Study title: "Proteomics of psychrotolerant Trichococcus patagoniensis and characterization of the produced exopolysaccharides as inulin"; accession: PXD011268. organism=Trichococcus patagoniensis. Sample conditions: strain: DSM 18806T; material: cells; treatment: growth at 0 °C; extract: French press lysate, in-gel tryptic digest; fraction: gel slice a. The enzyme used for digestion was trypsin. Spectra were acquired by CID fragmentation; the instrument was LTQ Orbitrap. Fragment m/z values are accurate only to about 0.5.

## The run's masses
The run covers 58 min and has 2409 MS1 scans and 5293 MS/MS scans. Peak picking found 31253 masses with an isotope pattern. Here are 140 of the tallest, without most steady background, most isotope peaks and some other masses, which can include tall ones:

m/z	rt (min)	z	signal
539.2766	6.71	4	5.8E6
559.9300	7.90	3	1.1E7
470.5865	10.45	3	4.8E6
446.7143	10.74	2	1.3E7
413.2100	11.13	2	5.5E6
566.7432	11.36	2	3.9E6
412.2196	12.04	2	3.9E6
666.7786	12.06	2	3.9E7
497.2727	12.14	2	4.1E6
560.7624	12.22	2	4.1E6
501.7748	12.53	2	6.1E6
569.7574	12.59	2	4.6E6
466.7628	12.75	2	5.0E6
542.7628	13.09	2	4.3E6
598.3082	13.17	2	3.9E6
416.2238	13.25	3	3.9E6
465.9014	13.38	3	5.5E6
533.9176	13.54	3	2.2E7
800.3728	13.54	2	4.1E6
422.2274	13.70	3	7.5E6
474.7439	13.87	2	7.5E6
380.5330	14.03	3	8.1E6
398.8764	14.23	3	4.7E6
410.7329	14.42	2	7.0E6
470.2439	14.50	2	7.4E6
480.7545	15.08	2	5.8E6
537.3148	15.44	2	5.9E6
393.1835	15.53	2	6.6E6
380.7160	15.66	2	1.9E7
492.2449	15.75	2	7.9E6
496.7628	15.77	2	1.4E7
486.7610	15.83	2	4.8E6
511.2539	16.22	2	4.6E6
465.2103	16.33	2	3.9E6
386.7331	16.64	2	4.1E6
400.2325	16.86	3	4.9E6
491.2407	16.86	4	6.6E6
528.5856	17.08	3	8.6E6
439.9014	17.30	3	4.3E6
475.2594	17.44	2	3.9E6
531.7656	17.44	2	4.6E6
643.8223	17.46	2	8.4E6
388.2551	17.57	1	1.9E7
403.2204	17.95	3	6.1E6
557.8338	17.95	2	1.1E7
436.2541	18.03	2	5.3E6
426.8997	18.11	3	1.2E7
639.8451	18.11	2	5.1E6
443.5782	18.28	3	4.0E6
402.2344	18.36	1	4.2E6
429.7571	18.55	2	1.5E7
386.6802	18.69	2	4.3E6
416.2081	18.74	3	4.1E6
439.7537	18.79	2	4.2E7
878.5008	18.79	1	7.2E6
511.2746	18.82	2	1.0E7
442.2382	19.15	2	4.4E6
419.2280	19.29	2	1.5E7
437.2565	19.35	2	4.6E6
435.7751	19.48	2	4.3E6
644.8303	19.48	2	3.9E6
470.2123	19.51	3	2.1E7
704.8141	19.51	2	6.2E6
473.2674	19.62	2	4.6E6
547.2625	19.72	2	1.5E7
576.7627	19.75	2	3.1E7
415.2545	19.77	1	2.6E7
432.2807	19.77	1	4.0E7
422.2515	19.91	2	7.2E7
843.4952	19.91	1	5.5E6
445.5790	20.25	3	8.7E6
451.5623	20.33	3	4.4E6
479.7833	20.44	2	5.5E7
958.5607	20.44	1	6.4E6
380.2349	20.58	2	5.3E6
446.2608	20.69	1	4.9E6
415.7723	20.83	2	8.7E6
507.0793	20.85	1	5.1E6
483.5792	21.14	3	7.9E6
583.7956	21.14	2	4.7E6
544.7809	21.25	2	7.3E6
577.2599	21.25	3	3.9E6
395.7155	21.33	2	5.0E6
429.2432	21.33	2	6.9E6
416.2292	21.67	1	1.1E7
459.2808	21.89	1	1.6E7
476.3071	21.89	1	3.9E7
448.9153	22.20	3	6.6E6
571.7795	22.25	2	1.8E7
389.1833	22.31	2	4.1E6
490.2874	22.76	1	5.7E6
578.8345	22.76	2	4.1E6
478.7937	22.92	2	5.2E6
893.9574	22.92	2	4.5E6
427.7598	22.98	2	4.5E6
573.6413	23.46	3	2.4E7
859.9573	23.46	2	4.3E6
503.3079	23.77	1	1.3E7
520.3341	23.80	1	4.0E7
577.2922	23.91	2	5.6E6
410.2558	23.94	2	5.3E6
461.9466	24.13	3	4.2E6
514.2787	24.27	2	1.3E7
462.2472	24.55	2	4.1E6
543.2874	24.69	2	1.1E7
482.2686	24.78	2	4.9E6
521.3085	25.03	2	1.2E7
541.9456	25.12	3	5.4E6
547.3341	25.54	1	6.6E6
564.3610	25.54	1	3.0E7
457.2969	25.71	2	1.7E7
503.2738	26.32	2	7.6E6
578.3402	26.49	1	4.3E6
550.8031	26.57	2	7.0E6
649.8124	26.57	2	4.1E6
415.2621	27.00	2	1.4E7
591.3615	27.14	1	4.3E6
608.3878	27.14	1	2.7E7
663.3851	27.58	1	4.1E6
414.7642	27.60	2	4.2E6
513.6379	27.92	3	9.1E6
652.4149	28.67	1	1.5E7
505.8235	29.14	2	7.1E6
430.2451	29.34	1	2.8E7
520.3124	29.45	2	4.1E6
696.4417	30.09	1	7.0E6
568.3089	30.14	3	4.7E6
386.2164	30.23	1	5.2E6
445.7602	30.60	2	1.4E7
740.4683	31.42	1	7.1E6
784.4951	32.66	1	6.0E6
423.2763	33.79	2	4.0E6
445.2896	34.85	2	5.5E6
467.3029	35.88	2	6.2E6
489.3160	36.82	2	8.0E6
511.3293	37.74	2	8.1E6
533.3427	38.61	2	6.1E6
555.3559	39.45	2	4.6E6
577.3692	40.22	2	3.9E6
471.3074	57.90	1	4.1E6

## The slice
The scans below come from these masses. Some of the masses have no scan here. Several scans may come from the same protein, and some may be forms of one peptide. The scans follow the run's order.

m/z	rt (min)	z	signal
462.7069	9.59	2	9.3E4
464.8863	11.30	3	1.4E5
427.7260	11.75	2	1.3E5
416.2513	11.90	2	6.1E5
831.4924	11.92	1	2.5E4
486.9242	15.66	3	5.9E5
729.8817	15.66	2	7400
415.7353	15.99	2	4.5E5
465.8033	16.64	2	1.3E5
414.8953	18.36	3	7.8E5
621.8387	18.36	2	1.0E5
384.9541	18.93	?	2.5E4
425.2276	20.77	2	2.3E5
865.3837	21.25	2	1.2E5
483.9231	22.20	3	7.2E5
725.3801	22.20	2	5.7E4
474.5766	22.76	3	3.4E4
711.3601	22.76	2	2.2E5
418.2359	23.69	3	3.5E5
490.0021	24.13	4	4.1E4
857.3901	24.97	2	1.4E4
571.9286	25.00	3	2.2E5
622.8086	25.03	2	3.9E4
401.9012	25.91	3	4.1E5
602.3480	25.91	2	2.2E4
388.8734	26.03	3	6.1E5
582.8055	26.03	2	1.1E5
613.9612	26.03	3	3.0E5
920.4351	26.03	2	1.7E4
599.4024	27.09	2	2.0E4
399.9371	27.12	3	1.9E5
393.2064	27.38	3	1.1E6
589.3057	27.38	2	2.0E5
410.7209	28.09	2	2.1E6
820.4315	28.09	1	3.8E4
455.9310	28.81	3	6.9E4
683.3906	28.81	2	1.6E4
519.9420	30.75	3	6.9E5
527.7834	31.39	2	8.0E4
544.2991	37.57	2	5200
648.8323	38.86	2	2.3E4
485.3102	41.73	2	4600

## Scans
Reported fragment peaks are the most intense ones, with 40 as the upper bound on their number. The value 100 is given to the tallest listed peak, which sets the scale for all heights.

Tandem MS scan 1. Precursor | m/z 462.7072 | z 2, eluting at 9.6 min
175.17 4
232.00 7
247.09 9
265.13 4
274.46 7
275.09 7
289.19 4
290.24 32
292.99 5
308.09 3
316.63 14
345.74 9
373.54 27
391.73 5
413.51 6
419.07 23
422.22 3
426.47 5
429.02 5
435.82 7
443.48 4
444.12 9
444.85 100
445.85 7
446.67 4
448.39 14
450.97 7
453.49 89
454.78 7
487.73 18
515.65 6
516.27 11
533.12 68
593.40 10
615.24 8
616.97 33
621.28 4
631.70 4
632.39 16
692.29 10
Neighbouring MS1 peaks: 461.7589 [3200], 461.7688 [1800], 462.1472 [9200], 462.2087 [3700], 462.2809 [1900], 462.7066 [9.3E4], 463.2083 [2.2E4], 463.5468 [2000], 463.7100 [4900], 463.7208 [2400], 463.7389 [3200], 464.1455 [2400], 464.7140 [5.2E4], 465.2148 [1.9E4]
Top hit: EYVNEDR
Est. probability: 0.90
Source protein: SNF2 family DNA or RNA helicase (C8U37_10916, A0A2T5IKA2)
Peak labels: y1 +R 175.17, y2 +D 290.24, y3 +E 419.07, y4 +N 533.12, y5 +V 632.39, y5²⁺ 316.63, b2 +EY 292.99, y4-NH3 516.27, y5-NH3 615.24, b2-H2O 275.09, a2 265.13, parent-H2O²⁺ 453.49

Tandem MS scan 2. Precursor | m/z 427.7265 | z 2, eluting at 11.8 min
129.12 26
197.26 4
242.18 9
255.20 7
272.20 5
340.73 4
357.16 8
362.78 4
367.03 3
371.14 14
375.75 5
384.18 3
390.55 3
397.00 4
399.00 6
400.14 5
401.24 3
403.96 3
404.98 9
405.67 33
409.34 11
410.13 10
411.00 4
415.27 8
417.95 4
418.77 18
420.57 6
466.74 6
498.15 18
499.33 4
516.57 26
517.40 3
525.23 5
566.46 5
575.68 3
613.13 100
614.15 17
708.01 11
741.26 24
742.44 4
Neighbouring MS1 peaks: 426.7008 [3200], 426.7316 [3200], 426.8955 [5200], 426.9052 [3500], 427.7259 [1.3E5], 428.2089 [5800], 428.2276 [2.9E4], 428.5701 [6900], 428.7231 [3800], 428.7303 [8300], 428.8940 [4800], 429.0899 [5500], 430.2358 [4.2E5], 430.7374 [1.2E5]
Top hit: LKDMGYK
Est. probability: 0.85
Source protein: carbamoyl-phosphate synthase (glutamine-hydrolyzing) (C8U37_1349, A0A2T5I7R2)
Peak labels: y3 +GYK 367.03, y4 +M 498.15, y5 +D 613.13, y6 +K 741.26, y6²⁺ 371.14, b2 +LK 242.18, b3 +D 357.16, y1-H2O 129.12, parent-H2O²⁺ 418.77, y4 M+1 499.33, y5 M+1 614.15, y6 M+1 742.44

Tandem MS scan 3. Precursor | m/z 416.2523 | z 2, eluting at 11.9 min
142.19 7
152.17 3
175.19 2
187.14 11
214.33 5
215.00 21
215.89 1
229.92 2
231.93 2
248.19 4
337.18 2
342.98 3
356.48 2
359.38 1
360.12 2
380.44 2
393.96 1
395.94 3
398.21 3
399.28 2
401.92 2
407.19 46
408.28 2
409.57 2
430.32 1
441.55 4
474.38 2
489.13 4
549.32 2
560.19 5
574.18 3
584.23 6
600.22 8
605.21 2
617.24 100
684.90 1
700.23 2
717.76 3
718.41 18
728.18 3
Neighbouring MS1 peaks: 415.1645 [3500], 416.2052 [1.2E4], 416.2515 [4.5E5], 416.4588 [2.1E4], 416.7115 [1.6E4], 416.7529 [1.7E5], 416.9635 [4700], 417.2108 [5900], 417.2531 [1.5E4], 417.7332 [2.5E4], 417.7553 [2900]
Top hit: ITGAGTIAK
Est. probability: 0.95
Source protein: Glutathione biosynthesis bifunctional protein GshAB (gshAB, A0A2T5IR92)
Peak labels: y5 489.13, y6 +A 560.19, y7 +G 617.24, y8 +T 718.41, b2 +IT 215.00, b4 +GA 342.98, y7-NH3 600.22, a2 187.14, parent-H2O²⁺ 407.19

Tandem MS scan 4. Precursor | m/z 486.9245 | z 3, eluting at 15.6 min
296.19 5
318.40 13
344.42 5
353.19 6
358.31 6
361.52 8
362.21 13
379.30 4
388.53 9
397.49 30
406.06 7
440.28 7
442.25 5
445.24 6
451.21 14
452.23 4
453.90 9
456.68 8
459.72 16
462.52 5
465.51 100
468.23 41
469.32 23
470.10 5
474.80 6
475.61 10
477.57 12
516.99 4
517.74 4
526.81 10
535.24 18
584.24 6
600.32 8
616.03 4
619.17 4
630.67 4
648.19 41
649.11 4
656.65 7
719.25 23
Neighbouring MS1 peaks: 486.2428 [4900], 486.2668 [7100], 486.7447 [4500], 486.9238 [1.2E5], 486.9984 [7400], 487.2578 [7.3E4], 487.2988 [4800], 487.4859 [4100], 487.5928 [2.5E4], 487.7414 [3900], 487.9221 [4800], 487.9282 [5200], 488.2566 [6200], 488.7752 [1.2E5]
Top hit: HKIC(cam)NSALQLM(ox)K
Est. probability: 0.98
Source protein: Pyruvate carboxylase (C8U37_10548, A0A2T5IMW3)
Peak labels: y4 535.24, y5 +L 648.19, y6 +A 719.25, b3 +HKI 379.30, b7²⁺ 406.06, b9²⁺ +LQ 526.81, b8-H2O²⁺ 453.90, y5 M+1 649.11

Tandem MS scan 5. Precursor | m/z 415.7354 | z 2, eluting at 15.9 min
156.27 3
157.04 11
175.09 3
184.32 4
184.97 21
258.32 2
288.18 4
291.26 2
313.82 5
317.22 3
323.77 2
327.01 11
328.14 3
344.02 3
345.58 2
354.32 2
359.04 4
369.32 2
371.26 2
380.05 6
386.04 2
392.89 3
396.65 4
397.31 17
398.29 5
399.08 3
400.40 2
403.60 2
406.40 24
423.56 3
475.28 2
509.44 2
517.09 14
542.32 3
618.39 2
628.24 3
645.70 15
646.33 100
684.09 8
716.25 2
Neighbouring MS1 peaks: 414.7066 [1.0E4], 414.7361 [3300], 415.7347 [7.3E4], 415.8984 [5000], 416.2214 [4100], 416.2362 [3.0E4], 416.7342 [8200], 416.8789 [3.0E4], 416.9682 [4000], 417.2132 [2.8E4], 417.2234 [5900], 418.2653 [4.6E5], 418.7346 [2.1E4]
Top hit: ALEAEGIK
Est. probability: 0.75
Source protein: carbamoyl-phosphate synthase (glutamine-hydrolyzing) (C8U37_1349, A0A2T5I7R2), if the peptide is right
Peak labels: y3 +GIK 317.22, y5 +AE 517.09, y6 +E 646.33, y7²⁺ +L 380.05, b2 +AL 184.97, b7 684.09, y6-H2O 628.24, a2 157.04, parent-H2O²⁺ 406.40

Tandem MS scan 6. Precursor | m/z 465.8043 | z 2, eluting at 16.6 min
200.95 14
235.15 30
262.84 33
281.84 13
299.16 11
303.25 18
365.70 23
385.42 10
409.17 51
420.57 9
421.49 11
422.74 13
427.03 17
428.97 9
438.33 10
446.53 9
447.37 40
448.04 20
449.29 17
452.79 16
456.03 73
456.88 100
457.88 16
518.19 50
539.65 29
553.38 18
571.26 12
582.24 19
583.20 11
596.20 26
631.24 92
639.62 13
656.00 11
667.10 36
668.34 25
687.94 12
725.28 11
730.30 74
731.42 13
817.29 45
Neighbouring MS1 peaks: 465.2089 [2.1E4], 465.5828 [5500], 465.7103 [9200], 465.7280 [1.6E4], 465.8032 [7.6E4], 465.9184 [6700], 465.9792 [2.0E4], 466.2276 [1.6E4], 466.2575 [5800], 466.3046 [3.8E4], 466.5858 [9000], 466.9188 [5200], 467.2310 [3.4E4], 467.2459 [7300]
Top hit: ISVISGVKK
Est. probability: 0.85
Source protein: SNF2 family DNA or RNA helicase (C8U37_10916, A0A2T5IKA2)
Peak labels: y5 518.19, y6 +I 631.24, y7 +V 730.30, y7²⁺ 365.70, y8 +S 817.29, y8²⁺ 409.17, b2 +IS 200.95, parent-H2O²⁺ 456.88, y7 M+1 731.42

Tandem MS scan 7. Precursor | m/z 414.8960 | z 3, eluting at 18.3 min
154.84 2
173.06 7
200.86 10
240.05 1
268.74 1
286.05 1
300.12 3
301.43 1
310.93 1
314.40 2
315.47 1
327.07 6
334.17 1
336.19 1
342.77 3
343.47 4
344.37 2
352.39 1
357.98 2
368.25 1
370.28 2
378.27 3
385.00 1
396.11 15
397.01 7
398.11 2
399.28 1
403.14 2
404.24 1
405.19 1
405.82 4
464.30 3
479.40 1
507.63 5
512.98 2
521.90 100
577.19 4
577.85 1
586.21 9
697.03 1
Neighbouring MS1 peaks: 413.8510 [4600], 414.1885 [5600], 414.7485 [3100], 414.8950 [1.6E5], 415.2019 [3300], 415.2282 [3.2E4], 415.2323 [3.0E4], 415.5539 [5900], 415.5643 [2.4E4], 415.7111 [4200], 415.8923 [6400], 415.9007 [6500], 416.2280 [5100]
Top hit: AEDLETRLPAK
Est. probability: 0.95
Source protein: Pyruvate-ferredoxin/flavodoxin oxidoreductase (C8U37_108128, A0A2T5IL92)
Peak labels: y6²⁺ 343.47, y8²⁺ +LE 464.30, y9²⁺ +D 521.90, y10²⁺ +E 586.21, b2 +AE 200.86, a2 173.06

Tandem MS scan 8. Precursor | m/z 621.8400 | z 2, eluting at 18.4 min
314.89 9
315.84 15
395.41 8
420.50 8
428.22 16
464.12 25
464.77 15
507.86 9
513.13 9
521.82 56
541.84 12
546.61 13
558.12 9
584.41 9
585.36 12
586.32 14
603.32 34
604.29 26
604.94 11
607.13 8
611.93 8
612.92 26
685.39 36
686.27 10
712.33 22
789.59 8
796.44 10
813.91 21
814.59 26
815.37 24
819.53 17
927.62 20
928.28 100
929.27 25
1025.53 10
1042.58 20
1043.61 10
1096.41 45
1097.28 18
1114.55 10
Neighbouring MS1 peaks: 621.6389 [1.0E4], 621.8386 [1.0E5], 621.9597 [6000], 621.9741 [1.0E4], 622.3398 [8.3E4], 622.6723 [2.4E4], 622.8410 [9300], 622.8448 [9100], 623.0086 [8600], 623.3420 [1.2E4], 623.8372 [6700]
Top hit: AEDLETRLPAK
Est. probability: 0.99
Source protein: Pyruvate-ferredoxin/flavodoxin oxidoreductase (C8U37_108128, A0A2T5IL92)
Peak labels: y4 428.22, y5 +R 584.41, y6 +T 685.39, y7 +E 814.59, y8 +L 927.62, y9 +D 1042.58, y9²⁺ 521.82, y10²⁺ +E 586.32, b3 +AED 315.84, b5 +LE 558.12, b8 +TRL 928.28, b9 +P 1025.53, b10 +A 1096.41, y7-H2O 796.44, b8²⁺ or y8²⁺ 464.77, parent-H2O²⁺ 612.92, y6 M+1 686.27, b8 M+1 929.27, y9 M+1 1043.61, b10 M+1 1097.28

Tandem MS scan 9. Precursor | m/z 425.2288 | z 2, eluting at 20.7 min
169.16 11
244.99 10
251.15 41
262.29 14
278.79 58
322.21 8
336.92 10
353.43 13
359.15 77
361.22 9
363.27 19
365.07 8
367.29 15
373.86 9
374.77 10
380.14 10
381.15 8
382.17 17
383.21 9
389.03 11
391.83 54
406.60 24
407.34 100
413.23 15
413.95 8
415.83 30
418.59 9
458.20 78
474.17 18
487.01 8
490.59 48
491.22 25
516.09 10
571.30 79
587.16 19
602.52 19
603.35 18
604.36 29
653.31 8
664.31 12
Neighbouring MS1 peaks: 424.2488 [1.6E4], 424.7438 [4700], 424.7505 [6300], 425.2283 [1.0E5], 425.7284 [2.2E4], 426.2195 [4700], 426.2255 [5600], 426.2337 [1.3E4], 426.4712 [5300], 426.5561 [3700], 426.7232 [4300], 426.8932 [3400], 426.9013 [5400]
Top hit: DYIVPSR
Est. probability: 0.90
Other possibilities: DYLVPSR - 0.05
Leucine and isoleucine cannot be told apart here.
Source protein: Aspartate--tRNA ligase (aspS, A0A2T5IKC0)
Peak labels for the first candidate: y3 +PSR 359.15, y4 +V 458.20, y5 +I 571.30, b4 491.22, a2 251.15, parent-H2O²⁺ 415.83

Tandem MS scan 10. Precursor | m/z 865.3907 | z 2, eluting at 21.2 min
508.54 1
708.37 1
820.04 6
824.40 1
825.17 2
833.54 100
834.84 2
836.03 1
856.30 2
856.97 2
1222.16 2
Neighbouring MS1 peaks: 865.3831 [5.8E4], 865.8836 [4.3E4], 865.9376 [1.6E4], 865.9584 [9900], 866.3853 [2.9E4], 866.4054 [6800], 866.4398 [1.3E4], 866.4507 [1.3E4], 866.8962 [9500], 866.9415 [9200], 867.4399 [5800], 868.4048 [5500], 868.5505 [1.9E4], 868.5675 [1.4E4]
Top hit: M(ox)AFNEQEAREGFER
Est. probability: 0.60
Source protein: Pyruvate carboxylase (C8U37_10548, A0A2T5IMW3), if the peptide is right
Peak labels: -

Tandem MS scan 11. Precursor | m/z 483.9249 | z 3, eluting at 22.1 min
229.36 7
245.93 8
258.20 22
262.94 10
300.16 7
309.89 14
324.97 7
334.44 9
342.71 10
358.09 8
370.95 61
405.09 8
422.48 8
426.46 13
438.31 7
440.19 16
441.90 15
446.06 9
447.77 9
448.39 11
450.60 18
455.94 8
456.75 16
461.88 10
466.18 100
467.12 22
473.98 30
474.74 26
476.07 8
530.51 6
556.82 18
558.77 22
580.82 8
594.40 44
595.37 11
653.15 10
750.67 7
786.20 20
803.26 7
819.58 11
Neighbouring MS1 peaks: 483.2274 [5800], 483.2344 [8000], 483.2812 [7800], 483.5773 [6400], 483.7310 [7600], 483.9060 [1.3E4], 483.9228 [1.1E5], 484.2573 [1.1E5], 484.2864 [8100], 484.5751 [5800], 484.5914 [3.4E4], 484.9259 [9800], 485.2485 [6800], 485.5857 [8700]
Top hit: DM(ox)AGLLKPQAAYR
Est. probability: 0.90
Source protein: Pyruvate carboxylase (C8U37_10548, A0A2T5IMW3)
Peak labels: y8²⁺ 473.98, y9²⁺ +L 530.51, y10²⁺ +G 558.77, y11²⁺ +A 594.40, b2 +DM(ox) 262.94, b11²⁺ 556.82, b6-H2O²⁺ 300.16

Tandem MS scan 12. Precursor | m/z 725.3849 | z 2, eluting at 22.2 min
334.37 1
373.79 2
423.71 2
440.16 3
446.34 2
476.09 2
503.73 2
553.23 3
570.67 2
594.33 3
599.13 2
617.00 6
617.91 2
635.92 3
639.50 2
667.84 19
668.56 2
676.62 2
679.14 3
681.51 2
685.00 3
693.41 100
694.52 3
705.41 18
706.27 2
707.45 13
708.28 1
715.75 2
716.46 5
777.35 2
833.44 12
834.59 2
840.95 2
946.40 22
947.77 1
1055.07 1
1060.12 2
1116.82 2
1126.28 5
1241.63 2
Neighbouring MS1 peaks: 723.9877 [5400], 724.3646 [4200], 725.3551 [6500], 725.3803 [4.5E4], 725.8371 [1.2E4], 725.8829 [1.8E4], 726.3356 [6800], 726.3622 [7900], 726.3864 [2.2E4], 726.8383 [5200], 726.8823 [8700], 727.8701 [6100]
Top hit: DM(ox)AGLLKPQAAYR
Est. probability: 0.99
Source protein: Pyruvate carboxylase (C8U37_10548, A0A2T5IMW3)
Peak labels: y6 705.41, y7 +K 833.44, y8 +L 946.40, y11²⁺ +AGL 594.33, y12²⁺ +M(ox) 667.84, b6 617.00, a5 476.09, parent-H2O²⁺ 716.46, b6 M+1 617.91, y6 M+1 706.27, y7 M+1 834.59

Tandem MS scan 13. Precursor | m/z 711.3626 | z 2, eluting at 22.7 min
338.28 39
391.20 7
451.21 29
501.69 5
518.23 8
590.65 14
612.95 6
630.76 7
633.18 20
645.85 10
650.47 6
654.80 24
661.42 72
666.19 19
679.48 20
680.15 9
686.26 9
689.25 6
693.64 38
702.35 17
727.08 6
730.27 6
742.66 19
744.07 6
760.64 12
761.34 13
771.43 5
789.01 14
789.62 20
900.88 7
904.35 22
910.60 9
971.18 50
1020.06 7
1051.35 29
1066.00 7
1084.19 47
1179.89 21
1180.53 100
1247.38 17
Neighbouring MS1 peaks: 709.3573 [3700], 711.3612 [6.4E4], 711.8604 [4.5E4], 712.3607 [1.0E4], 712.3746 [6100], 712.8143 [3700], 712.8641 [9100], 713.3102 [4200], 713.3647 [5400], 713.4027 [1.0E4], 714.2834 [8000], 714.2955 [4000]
Top hit: IQEM(ox)DQPIIYR
Est. probability: 0.99
Source protein: SNF2 family DNA or RNA helicase (C8U37_10916, A0A2T5IKA2)
Peak labels: y2 +YR 338.28, y3 +I 451.21, y5 +PI 661.42, y6 +Q 789.62, y7 +D 904.35, y8 +M(ox) 1051.35, y9 +E 1180.53, y9²⁺ 590.65, y10²⁺ +Q 654.80, b4 518.23, b5 +D 633.18, b6 +Q 761.34, b8 +PI 971.18, b9 +I 1084.19, b10 +Y 1247.38, y6-H2O 771.43, y10-H2O²⁺ 645.85, b6-NH3 744.07, parent-H2O²⁺ 702.35

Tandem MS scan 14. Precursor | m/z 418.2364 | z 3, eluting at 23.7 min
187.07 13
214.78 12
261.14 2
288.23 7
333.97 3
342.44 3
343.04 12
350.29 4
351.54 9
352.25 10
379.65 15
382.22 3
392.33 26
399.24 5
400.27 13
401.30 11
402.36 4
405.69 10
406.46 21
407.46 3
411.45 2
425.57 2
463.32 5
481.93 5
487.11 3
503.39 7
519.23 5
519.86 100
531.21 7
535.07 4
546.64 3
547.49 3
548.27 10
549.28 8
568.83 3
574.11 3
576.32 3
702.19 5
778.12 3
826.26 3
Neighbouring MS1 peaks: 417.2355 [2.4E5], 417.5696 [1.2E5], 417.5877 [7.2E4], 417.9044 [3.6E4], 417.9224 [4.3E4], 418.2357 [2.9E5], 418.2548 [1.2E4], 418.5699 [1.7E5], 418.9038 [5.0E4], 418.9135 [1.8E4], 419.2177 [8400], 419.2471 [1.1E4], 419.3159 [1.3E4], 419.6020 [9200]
Top hit: ASKAESQFLIR picked at isotope +3
Est. probability: 0.90
Other possibilities: ASKAESQ(deam)FLIR picked at isotope +2 - 0.10
Either deamidation, or the instrument picked a heavier isotope.
Source protein: SNF2 family DNA or RNA helicase (C8U37_10916, A0A2T5IKA2)
Peak labels for the first candidate: y2 +IR 288.23, y4 +FL 548.27, y6²⁺ +SQ 382.22, b5 487.11, b6 +S 574.11, b7 +Q 702.19, b7²⁺ 351.54, b9²⁺ +FL 481.93, b7-H2O²⁺ or b7-NH3²⁺ 343.04

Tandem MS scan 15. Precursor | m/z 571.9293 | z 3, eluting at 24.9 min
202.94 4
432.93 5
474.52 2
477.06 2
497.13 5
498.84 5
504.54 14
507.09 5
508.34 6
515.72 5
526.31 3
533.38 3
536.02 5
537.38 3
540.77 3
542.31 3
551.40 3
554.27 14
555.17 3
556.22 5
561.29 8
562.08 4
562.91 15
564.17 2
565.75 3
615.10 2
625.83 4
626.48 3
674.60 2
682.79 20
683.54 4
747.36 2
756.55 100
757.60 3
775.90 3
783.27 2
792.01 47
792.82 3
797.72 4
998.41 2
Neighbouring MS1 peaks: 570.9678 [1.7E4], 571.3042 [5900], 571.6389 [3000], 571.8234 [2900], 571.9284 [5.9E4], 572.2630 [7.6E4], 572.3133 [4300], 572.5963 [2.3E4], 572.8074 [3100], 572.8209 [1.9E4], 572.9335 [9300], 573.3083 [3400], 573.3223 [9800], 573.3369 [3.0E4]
Top hit: MAFNEQEAREGFER
Est. probability: 0.99
Source protein: Pyruvate carboxylase (C8U37_10548, A0A2T5IMW3)
Peak labels: y4 508.34, y7²⁺ +ARE 432.93, y9²⁺ +QE 561.29, y10²⁺ +E 625.83, y11²⁺ +N 682.79, y12²⁺ +F 756.55, y12³⁺ 504.54, y13²⁺ +A 792.01, b2 +MA 202.94

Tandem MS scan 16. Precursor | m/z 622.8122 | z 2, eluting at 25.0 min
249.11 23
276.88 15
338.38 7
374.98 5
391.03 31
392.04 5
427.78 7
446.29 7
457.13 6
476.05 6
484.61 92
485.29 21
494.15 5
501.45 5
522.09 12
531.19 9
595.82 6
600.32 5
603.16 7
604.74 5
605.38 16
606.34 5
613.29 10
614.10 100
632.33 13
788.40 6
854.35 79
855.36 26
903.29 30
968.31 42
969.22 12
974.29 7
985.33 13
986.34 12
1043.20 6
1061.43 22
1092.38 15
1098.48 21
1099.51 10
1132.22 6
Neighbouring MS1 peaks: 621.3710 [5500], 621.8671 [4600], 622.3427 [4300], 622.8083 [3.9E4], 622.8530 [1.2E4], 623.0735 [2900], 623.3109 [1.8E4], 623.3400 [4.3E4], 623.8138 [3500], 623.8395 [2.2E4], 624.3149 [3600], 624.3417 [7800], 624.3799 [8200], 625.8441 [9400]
Top hit: YLNPQQYYR
Est. probability: 0.40
Source protein: GTP diphosphokinase (C8U37_10946, A0A2T5IKE5), if the peptide is right
Peak labels: y6 854.35, y6²⁺ 427.78, y7 +N 968.31, y7²⁺ 484.61, b2 +YL 276.88, b3 +N 391.03, a2 249.11, parent-H2O²⁺ 614.10, b3 M+1 392.04, y6 M+1 855.36, y7 M+1 969.22

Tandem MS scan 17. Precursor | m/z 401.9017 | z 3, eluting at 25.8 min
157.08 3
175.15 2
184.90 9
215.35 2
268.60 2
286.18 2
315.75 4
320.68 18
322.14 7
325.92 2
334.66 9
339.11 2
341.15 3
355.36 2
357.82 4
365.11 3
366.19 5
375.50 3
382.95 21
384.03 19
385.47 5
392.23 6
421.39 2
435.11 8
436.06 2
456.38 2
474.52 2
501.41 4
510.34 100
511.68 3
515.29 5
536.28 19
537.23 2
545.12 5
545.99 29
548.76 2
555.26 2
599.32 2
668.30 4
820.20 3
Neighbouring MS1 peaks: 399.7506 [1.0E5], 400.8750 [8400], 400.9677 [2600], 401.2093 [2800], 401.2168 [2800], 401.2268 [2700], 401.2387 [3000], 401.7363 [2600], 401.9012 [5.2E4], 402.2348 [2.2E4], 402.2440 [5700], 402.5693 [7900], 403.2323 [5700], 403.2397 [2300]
Top hit: LAAKNGIDVFR
Est. probability: 0.99
Source protein: Pyruvate carboxylase (C8U37_10548, A0A2T5IMW3)
Peak labels: y1 +R 175.15, y2 +F 322.14, y4 +DV 536.28, y7 +NGI 820.20, y8²⁺ +K 474.52, y9²⁺ +A 510.34, y10²⁺ +A 545.99, b2 +LA 184.90, b6 555.26, b7 +I 668.30, b7²⁺ 334.66, b8²⁺ +D 392.23, b10²⁺ +VF 515.29, b4-H2O 366.19, b8-H2O²⁺ 382.95, y4 M+1 537.23

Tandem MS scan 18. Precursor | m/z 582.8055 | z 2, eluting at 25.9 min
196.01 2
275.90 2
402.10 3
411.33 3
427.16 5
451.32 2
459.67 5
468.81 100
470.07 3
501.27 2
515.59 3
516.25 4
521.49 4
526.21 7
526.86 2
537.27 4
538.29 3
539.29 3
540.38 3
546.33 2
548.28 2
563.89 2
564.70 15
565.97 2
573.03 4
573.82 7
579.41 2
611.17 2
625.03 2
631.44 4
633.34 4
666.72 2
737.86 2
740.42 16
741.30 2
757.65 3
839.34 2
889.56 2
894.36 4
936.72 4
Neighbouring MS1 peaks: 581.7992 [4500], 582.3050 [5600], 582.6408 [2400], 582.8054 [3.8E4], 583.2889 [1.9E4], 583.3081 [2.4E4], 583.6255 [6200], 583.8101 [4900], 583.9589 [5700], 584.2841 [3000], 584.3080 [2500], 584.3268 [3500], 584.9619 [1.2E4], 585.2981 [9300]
Top hit: LDPVEALRHD
Est. probability: 0.99
Source protein: ABC-type lipoprotein export system ATPase subunit (C8U37_104133, A0A2T5INV0)
Peak labels: y3 +RHD 427.16, y4 +L 540.38, y6 +EA 740.42, y8 +PV 936.72, y8²⁺ 468.81, b8 894.36, parent-H2O²⁺ 573.82, y6 M+1 741.30

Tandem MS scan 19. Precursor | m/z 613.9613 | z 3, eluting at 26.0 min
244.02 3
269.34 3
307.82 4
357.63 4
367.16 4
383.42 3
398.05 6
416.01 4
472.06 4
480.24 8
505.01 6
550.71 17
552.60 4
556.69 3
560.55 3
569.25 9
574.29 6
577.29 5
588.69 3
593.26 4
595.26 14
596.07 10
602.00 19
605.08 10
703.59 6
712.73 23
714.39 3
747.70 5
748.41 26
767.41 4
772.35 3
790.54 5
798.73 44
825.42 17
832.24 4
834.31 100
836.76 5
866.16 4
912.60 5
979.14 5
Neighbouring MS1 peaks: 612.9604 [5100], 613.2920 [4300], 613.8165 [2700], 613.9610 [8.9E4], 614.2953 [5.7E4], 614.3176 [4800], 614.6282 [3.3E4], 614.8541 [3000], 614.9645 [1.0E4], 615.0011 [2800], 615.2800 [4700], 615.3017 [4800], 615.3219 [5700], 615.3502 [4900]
Top hit: TAATAWTEGFNDKNSAR
Est. probability: 0.90
Source protein: Pyruvate-ferredoxin/flavodoxin oxidoreductase (C8U37_108128, A0A2T5IL92)
Peak labels: y9²⁺ 505.01, y10²⁺ +E 569.25, y12²⁺ +WT 712.73, y13²⁺ +A 748.41, y14²⁺ +T 798.73, y15²⁺ +A 834.31, b3 +TAA 244.02, b6 +TAW 602.00, b8 +TE 832.24, y15-H2O³⁺ 550.71

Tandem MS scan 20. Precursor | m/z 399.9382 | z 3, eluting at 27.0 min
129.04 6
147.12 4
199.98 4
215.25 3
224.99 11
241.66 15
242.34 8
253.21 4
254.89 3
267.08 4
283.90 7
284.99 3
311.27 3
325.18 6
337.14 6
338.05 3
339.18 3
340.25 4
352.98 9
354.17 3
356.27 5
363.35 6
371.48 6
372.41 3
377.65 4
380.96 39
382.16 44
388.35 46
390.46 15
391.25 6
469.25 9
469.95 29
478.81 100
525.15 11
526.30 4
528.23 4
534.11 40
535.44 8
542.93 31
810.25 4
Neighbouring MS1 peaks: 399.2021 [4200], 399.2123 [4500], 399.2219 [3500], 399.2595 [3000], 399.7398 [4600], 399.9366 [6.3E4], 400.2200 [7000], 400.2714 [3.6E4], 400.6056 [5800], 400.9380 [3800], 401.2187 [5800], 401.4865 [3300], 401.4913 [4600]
Top hit: LQVDIIKLKK
Est. probability: 0.95
Source protein: 3-hydroxyacyl-[acyl-carrier-protein] dehydratase FabZ (fabZ, A0A2T5IKF2)
Peak labels: y1 +K 147.12, y3 +LK 388.35, y8²⁺ 478.81, y9²⁺ +Q 542.93, b2 +LQ 242.34, y8-H2O²⁺ 469.95, y9-H2O²⁺ 534.11, b2-NH3 224.99

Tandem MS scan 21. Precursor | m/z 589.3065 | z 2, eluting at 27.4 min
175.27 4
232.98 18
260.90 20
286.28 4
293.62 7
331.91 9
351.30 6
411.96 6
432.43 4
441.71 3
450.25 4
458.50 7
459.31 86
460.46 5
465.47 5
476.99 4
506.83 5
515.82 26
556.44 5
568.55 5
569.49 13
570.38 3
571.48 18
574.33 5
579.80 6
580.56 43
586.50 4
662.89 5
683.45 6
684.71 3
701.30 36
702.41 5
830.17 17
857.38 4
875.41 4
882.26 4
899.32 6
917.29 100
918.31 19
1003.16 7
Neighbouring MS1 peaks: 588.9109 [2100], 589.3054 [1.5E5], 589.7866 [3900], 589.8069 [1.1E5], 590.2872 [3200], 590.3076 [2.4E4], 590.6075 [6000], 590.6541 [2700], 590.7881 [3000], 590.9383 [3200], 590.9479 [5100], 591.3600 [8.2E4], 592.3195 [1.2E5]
Top hit: FLSEDPWKR
Est. probability: 0.99
Source protein: Pyruvate carboxylase (C8U37_10548, A0A2T5IMW3)
Peak labels: y4²⁺ 293.62, y5 +D 701.30, y6 +E 830.17, y7 +S 917.29, y7²⁺ 459.31, y8²⁺ +L 515.82, b2 +FL 260.90, b4 +SE 476.99, b8 1003.16, y7-H2O 899.32, a2 232.98, parent-H2O²⁺ 580.56, y5 M+1 702.41, y7 M+1 918.31

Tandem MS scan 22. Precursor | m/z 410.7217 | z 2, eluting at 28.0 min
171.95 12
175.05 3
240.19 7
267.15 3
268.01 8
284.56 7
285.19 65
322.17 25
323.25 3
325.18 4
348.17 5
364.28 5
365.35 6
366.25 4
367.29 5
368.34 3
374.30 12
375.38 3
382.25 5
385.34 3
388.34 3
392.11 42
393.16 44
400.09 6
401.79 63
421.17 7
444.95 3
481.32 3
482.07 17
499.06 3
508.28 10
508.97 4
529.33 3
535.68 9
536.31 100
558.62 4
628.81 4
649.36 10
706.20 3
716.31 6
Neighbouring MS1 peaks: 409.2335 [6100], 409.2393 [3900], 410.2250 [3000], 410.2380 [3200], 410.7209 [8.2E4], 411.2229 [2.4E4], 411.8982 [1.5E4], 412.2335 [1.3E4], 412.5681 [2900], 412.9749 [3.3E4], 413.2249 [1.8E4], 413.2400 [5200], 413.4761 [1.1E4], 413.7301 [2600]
Relative to scan 17, this peptide measures about 383.25 Da lighter. Recurring here: scan 17's y1, y2 and y4. Shifted by that mass: that scan's b6 to 171.95 (b2 here), b7 to 285.19 (b3 here).
Top hit: NGIDVFR
Est. probability: 0.99
Source protein: Pyruvate carboxylase (C8U37_10548, A0A2T5IMW3)
Peak labels: y1 +R 175.05, y2 +F 322.17, y3 +V 421.17, y4 +D 536.31, y5 +I 649.36, y5²⁺ 325.18, b2 +NG 171.95, b3 +I 285.19, b4 +D 400.09, b3-H2O 267.15, b3-NH3 268.01, b4-H2O 382.25, b5-H2O 481.32, parent-H2O²⁺ 401.79

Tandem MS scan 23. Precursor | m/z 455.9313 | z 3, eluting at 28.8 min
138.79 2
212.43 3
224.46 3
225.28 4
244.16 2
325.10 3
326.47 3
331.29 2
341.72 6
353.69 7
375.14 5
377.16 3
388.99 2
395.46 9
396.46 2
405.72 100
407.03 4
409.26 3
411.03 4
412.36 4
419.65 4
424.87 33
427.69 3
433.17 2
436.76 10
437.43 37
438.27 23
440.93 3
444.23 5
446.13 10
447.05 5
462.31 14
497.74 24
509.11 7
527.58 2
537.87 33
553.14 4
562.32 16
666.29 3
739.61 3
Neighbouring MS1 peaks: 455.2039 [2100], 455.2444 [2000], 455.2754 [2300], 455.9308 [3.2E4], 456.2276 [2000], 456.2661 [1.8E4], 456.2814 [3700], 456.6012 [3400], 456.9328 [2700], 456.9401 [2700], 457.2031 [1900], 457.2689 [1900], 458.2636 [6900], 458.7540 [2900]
Top hit: ELEALGAHTIAIK
Est. probability: 0.99
Source protein: Pyruvate carboxylase (C8U37_10548, A0A2T5IMW3)
Peak labels: y3 +AIK 331.29, y4 +I 444.23, y6²⁺ +HT 341.72, y7²⁺ +A 377.16, y8²⁺ +G 405.72, y10²⁺ +AL 497.74, y11²⁺ +E 562.32

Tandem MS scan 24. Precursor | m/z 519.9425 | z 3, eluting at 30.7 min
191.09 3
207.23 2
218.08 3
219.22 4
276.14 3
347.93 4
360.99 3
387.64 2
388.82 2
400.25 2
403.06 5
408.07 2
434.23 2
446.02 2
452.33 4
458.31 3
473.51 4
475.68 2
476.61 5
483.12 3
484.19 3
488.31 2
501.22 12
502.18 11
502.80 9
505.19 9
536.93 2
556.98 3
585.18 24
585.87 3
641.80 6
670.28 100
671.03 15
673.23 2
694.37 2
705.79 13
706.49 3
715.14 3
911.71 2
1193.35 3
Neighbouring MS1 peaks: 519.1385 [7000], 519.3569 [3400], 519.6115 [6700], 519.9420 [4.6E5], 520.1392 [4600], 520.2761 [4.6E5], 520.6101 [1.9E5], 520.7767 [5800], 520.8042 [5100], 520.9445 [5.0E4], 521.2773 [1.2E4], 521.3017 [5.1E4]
Top hit: FAGIGYGQAFVGDKK
Est. probability: 0.99
Source protein: 3-hydroxyacyl-[acyl-carrier-protein] dehydratase FabZ (fabZ, A0A2T5IKF2)
Peak labels: y12²⁺ 641.80, y13²⁺ +G 670.28, y14²⁺ +A 705.79, b2 +FA 219.22, b3 +G 276.14, b8-H2O²⁺ 388.82, a2 191.09, y11²⁺ or b12²⁺ 585.18

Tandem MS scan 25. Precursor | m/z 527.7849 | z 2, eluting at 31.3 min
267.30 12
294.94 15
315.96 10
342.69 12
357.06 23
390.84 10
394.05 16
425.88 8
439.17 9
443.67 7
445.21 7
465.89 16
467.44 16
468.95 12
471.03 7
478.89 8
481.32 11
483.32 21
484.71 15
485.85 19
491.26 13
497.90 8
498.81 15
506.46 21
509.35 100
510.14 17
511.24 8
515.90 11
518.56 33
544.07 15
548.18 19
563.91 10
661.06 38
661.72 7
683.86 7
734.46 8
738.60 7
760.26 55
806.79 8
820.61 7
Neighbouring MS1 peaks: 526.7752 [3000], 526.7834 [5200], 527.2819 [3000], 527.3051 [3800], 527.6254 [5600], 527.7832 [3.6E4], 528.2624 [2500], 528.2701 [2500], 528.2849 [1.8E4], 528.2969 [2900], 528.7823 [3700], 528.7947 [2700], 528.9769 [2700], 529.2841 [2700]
Top hit: FFVIGNETK
Est. probability: 0.65
Source protein: Glutathione biosynthesis bifunctional protein GshAB (gshAB, A0A2T5IR92), if the peptide is right
Peak labels: y4 491.26, y5 +G 548.18, y6 +I 661.06, y7 +V 760.26, b2 +FF 294.94, b3 +V 394.05, y8-H2O²⁺ 445.21, parent-H2O²⁺ 518.56

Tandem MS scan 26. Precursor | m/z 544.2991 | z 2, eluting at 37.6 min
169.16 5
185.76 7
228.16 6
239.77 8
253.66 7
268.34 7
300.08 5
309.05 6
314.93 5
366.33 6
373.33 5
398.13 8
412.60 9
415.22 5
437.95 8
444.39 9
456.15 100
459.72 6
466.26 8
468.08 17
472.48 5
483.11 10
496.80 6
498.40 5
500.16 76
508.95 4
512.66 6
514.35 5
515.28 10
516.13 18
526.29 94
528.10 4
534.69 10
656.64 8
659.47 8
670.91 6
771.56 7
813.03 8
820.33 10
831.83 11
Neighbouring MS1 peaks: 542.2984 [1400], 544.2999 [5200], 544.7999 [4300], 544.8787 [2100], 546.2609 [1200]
Top hit: unknown

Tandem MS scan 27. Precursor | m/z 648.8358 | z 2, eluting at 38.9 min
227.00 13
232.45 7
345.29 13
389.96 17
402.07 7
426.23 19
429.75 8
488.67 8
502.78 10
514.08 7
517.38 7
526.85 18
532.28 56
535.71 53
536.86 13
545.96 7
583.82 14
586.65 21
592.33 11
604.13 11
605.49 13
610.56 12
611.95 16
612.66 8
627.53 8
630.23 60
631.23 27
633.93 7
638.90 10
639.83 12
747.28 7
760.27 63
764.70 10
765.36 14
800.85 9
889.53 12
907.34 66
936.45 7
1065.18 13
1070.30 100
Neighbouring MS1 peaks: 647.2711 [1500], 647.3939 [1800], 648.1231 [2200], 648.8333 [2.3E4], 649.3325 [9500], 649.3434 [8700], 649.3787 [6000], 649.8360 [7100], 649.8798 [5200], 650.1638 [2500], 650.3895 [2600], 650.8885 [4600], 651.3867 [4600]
Top hit: ILYFDLN(deam)GQGR
Est. probability: 0.60
Other possibilities: ILYFDLNGQ(deam)GR - 0.35
The doubt is over which residue is modified.
Source protein: Pyruvate carboxylase (C8U37_10548, A0A2T5IMW3)
Peak labels for the first candidate: y5 532.28, y7 +DL 760.27, y8 +F 907.34, y9 +Y 1070.30, y9²⁺ 535.71, y10²⁺ +L 592.33, b2 +IL 227.00, b3 +Y 389.96, b6 +FDL 765.36, b9 +N(deam)GQ 1065.18, y5-H2O 514.08, b6-H2O 747.28, parent-H2O²⁺ 639.83

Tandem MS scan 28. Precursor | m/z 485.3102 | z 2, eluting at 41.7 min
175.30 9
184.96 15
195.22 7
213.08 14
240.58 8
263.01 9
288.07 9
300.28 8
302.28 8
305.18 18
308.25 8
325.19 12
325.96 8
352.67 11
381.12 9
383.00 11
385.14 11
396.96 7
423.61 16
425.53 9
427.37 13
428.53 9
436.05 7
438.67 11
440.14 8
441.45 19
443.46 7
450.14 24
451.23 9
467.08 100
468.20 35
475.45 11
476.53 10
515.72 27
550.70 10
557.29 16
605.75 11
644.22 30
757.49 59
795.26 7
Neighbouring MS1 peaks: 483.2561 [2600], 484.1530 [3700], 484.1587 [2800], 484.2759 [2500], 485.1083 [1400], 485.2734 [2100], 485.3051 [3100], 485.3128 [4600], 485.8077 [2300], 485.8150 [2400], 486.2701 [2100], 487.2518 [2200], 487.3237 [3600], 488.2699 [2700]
Top hit: VLLENLLR
Est. probability: 0.90
Peak labels: y1 +R 175.30, y2 +L 288.07, y5 +ENL 644.22, y6 +L 757.49, y7²⁺ +L 436.05, b2 +VL 213.08, b7 795.26, b2-H2O 195.22, b3-H2O 308.25, a2 184.96

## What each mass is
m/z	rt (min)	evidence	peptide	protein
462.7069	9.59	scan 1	EYVNEDR	SNF2 family DNA or RNA helicase (A0A2T5IKA2)
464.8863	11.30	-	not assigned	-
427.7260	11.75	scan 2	LKDMGYK	carbamoyl-phosphate synthase (glutamine-hydrolyzing) (A0A2T5I7R2)
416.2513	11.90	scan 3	ITGAGTIAK	gshAB
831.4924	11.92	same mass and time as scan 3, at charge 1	ITGAGTIAK	gshAB
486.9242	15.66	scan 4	HKIC(cam)NSALQLM(ox)K	Pyruvate carboxylase (A0A2T5IMW3)
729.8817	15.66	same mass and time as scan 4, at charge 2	HKIC(cam)NSALQLM(ox)K	Pyruvate carboxylase (A0A2T5IMW3)
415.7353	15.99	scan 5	ALEAEGIK (uncertain)	carbamoyl-phosphate synthase (glutamine-hydrolyzing) (A0A2T5I7R2), if the peptide is right
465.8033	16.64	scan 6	ISVISGVKK	SNF2 family DNA or RNA helicase (A0A2T5IKA2)
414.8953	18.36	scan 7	AEDLETRLPAK	Pyruvate-ferredoxin/flavodoxin oxidoreductase (A0A2T5IL92)
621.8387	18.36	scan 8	AEDLETRLPAK	Pyruvate-ferredoxin/flavodoxin oxidoreductase (A0A2T5IL92)
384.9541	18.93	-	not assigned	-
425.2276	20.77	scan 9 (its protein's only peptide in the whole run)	DYIVPSR	aspS (rests on one peptide)
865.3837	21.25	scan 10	M(ox)AFNEQEAREGFER (uncertain)	Pyruvate carboxylase (A0A2T5IMW3), if the peptide is right
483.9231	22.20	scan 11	DM(ox)AGLLKPQAAYR	Pyruvate carboxylase (A0A2T5IMW3)
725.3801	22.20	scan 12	DM(ox)AGLLKPQAAYR	Pyruvate carboxylase (A0A2T5IMW3)
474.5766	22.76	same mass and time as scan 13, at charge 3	IQEM(ox)DQPIIYR	SNF2 family DNA or RNA helicase (A0A2T5IKA2)
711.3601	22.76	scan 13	IQEM(ox)DQPIIYR	SNF2 family DNA or RNA helicase (A0A2T5IKA2)
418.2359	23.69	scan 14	ASKAESQFLIR picked at isotope +3	SNF2 family DNA or RNA helicase (A0A2T5IKA2)
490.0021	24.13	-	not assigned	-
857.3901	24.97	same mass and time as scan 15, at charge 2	MAFNEQEAREGFER	Pyruvate carboxylase (A0A2T5IMW3)
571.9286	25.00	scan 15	MAFNEQEAREGFER	Pyruvate carboxylase (A0A2T5IMW3)
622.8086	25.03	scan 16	YLNPQQYYR (only a guess)	GTP diphosphokinase (A0A2T5IKE5), if the peptide is right
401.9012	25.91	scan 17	LAAKNGIDVFR	Pyruvate carboxylase (A0A2T5IMW3)
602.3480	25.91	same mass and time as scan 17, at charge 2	LAAKNGIDVFR	Pyruvate carboxylase (A0A2T5IMW3)
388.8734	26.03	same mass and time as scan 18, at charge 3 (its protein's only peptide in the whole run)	LDPVEALRHD	ABC-type lipoprotein export system ATPase subunit (A0A2T5INV0) (rests on one peptide)
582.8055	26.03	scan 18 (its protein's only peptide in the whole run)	LDPVEALRHD	ABC-type lipoprotein export system ATPase subunit (A0A2T5INV0) (rests on one peptide)
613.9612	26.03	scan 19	TAATAWTEGFNDKNSAR	Pyruvate-ferredoxin/flavodoxin oxidoreductase (A0A2T5IL92)
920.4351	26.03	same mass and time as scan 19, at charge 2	TAATAWTEGFNDKNSAR	Pyruvate-ferredoxin/flavodoxin oxidoreductase (A0A2T5IL92)
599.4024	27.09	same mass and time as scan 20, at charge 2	LQVDIIKLKK	fabZ
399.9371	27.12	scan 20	LQVDIIKLKK	fabZ
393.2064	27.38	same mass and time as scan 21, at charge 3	FLSEDPWKR	Pyruvate carboxylase (A0A2T5IMW3)
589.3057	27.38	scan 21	FLSEDPWKR	Pyruvate carboxylase (A0A2T5IMW3)
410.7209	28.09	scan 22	NGIDVFR	Pyruvate carboxylase (A0A2T5IMW3)
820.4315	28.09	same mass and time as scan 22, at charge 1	NGIDVFR	Pyruvate carboxylase (A0A2T5IMW3)
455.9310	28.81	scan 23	ELEALGAHTIAIK	Pyruvate carboxylase (A0A2T5IMW3)
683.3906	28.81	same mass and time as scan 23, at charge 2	ELEALGAHTIAIK	Pyruvate carboxylase (A0A2T5IMW3)
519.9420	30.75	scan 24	FAGIGYGQAFVGDKK	fabZ
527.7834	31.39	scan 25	FFVIGNETK (uncertain)	gshAB, if the peptide is right
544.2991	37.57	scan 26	not assigned	-
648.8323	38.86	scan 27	ILYFDLN(deam)GQGR (site uncertain)	Pyruvate carboxylase (A0A2T5IMW3)
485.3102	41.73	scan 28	VLLENLLR	-

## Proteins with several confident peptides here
- Scans 1, 6, 13 and 14: 4 peptides of SNF2 family DNA or RNA helicase (C8U37_10916, A0A2T5IKA2). These scans cover residues 15-21, 201-211, 412-422 and 696-704 of its 1074 residues.
- Scans 4, 11, 12, 15, 17, 21, 22, 23 and 27: 8 peptides of Pyruvate carboxylase (C8U37_10548, A0A2T5IMW3). These scans cover residues 170-183, 253-264, 584-592, 631-641, 695-720 and 1038-1048 of its 1143 residues. Scan 10 may belong here too.
- Scans 7, 8 and 19: 2 peptides of Pyruvate-ferredoxin/flavodoxin oxidoreductase (C8U37_108128, A0A2T5IL92). These scans cover residues 519-529 and 908-924 of its 1179 residues.
- Scans 20 and 24: 2 peptides of 3-hydroxyacyl-[acyl-carrier-protein] dehydratase FabZ (fabZ, A0A2T5IKF2). These scans cover residues 107-131 of its 143 residues.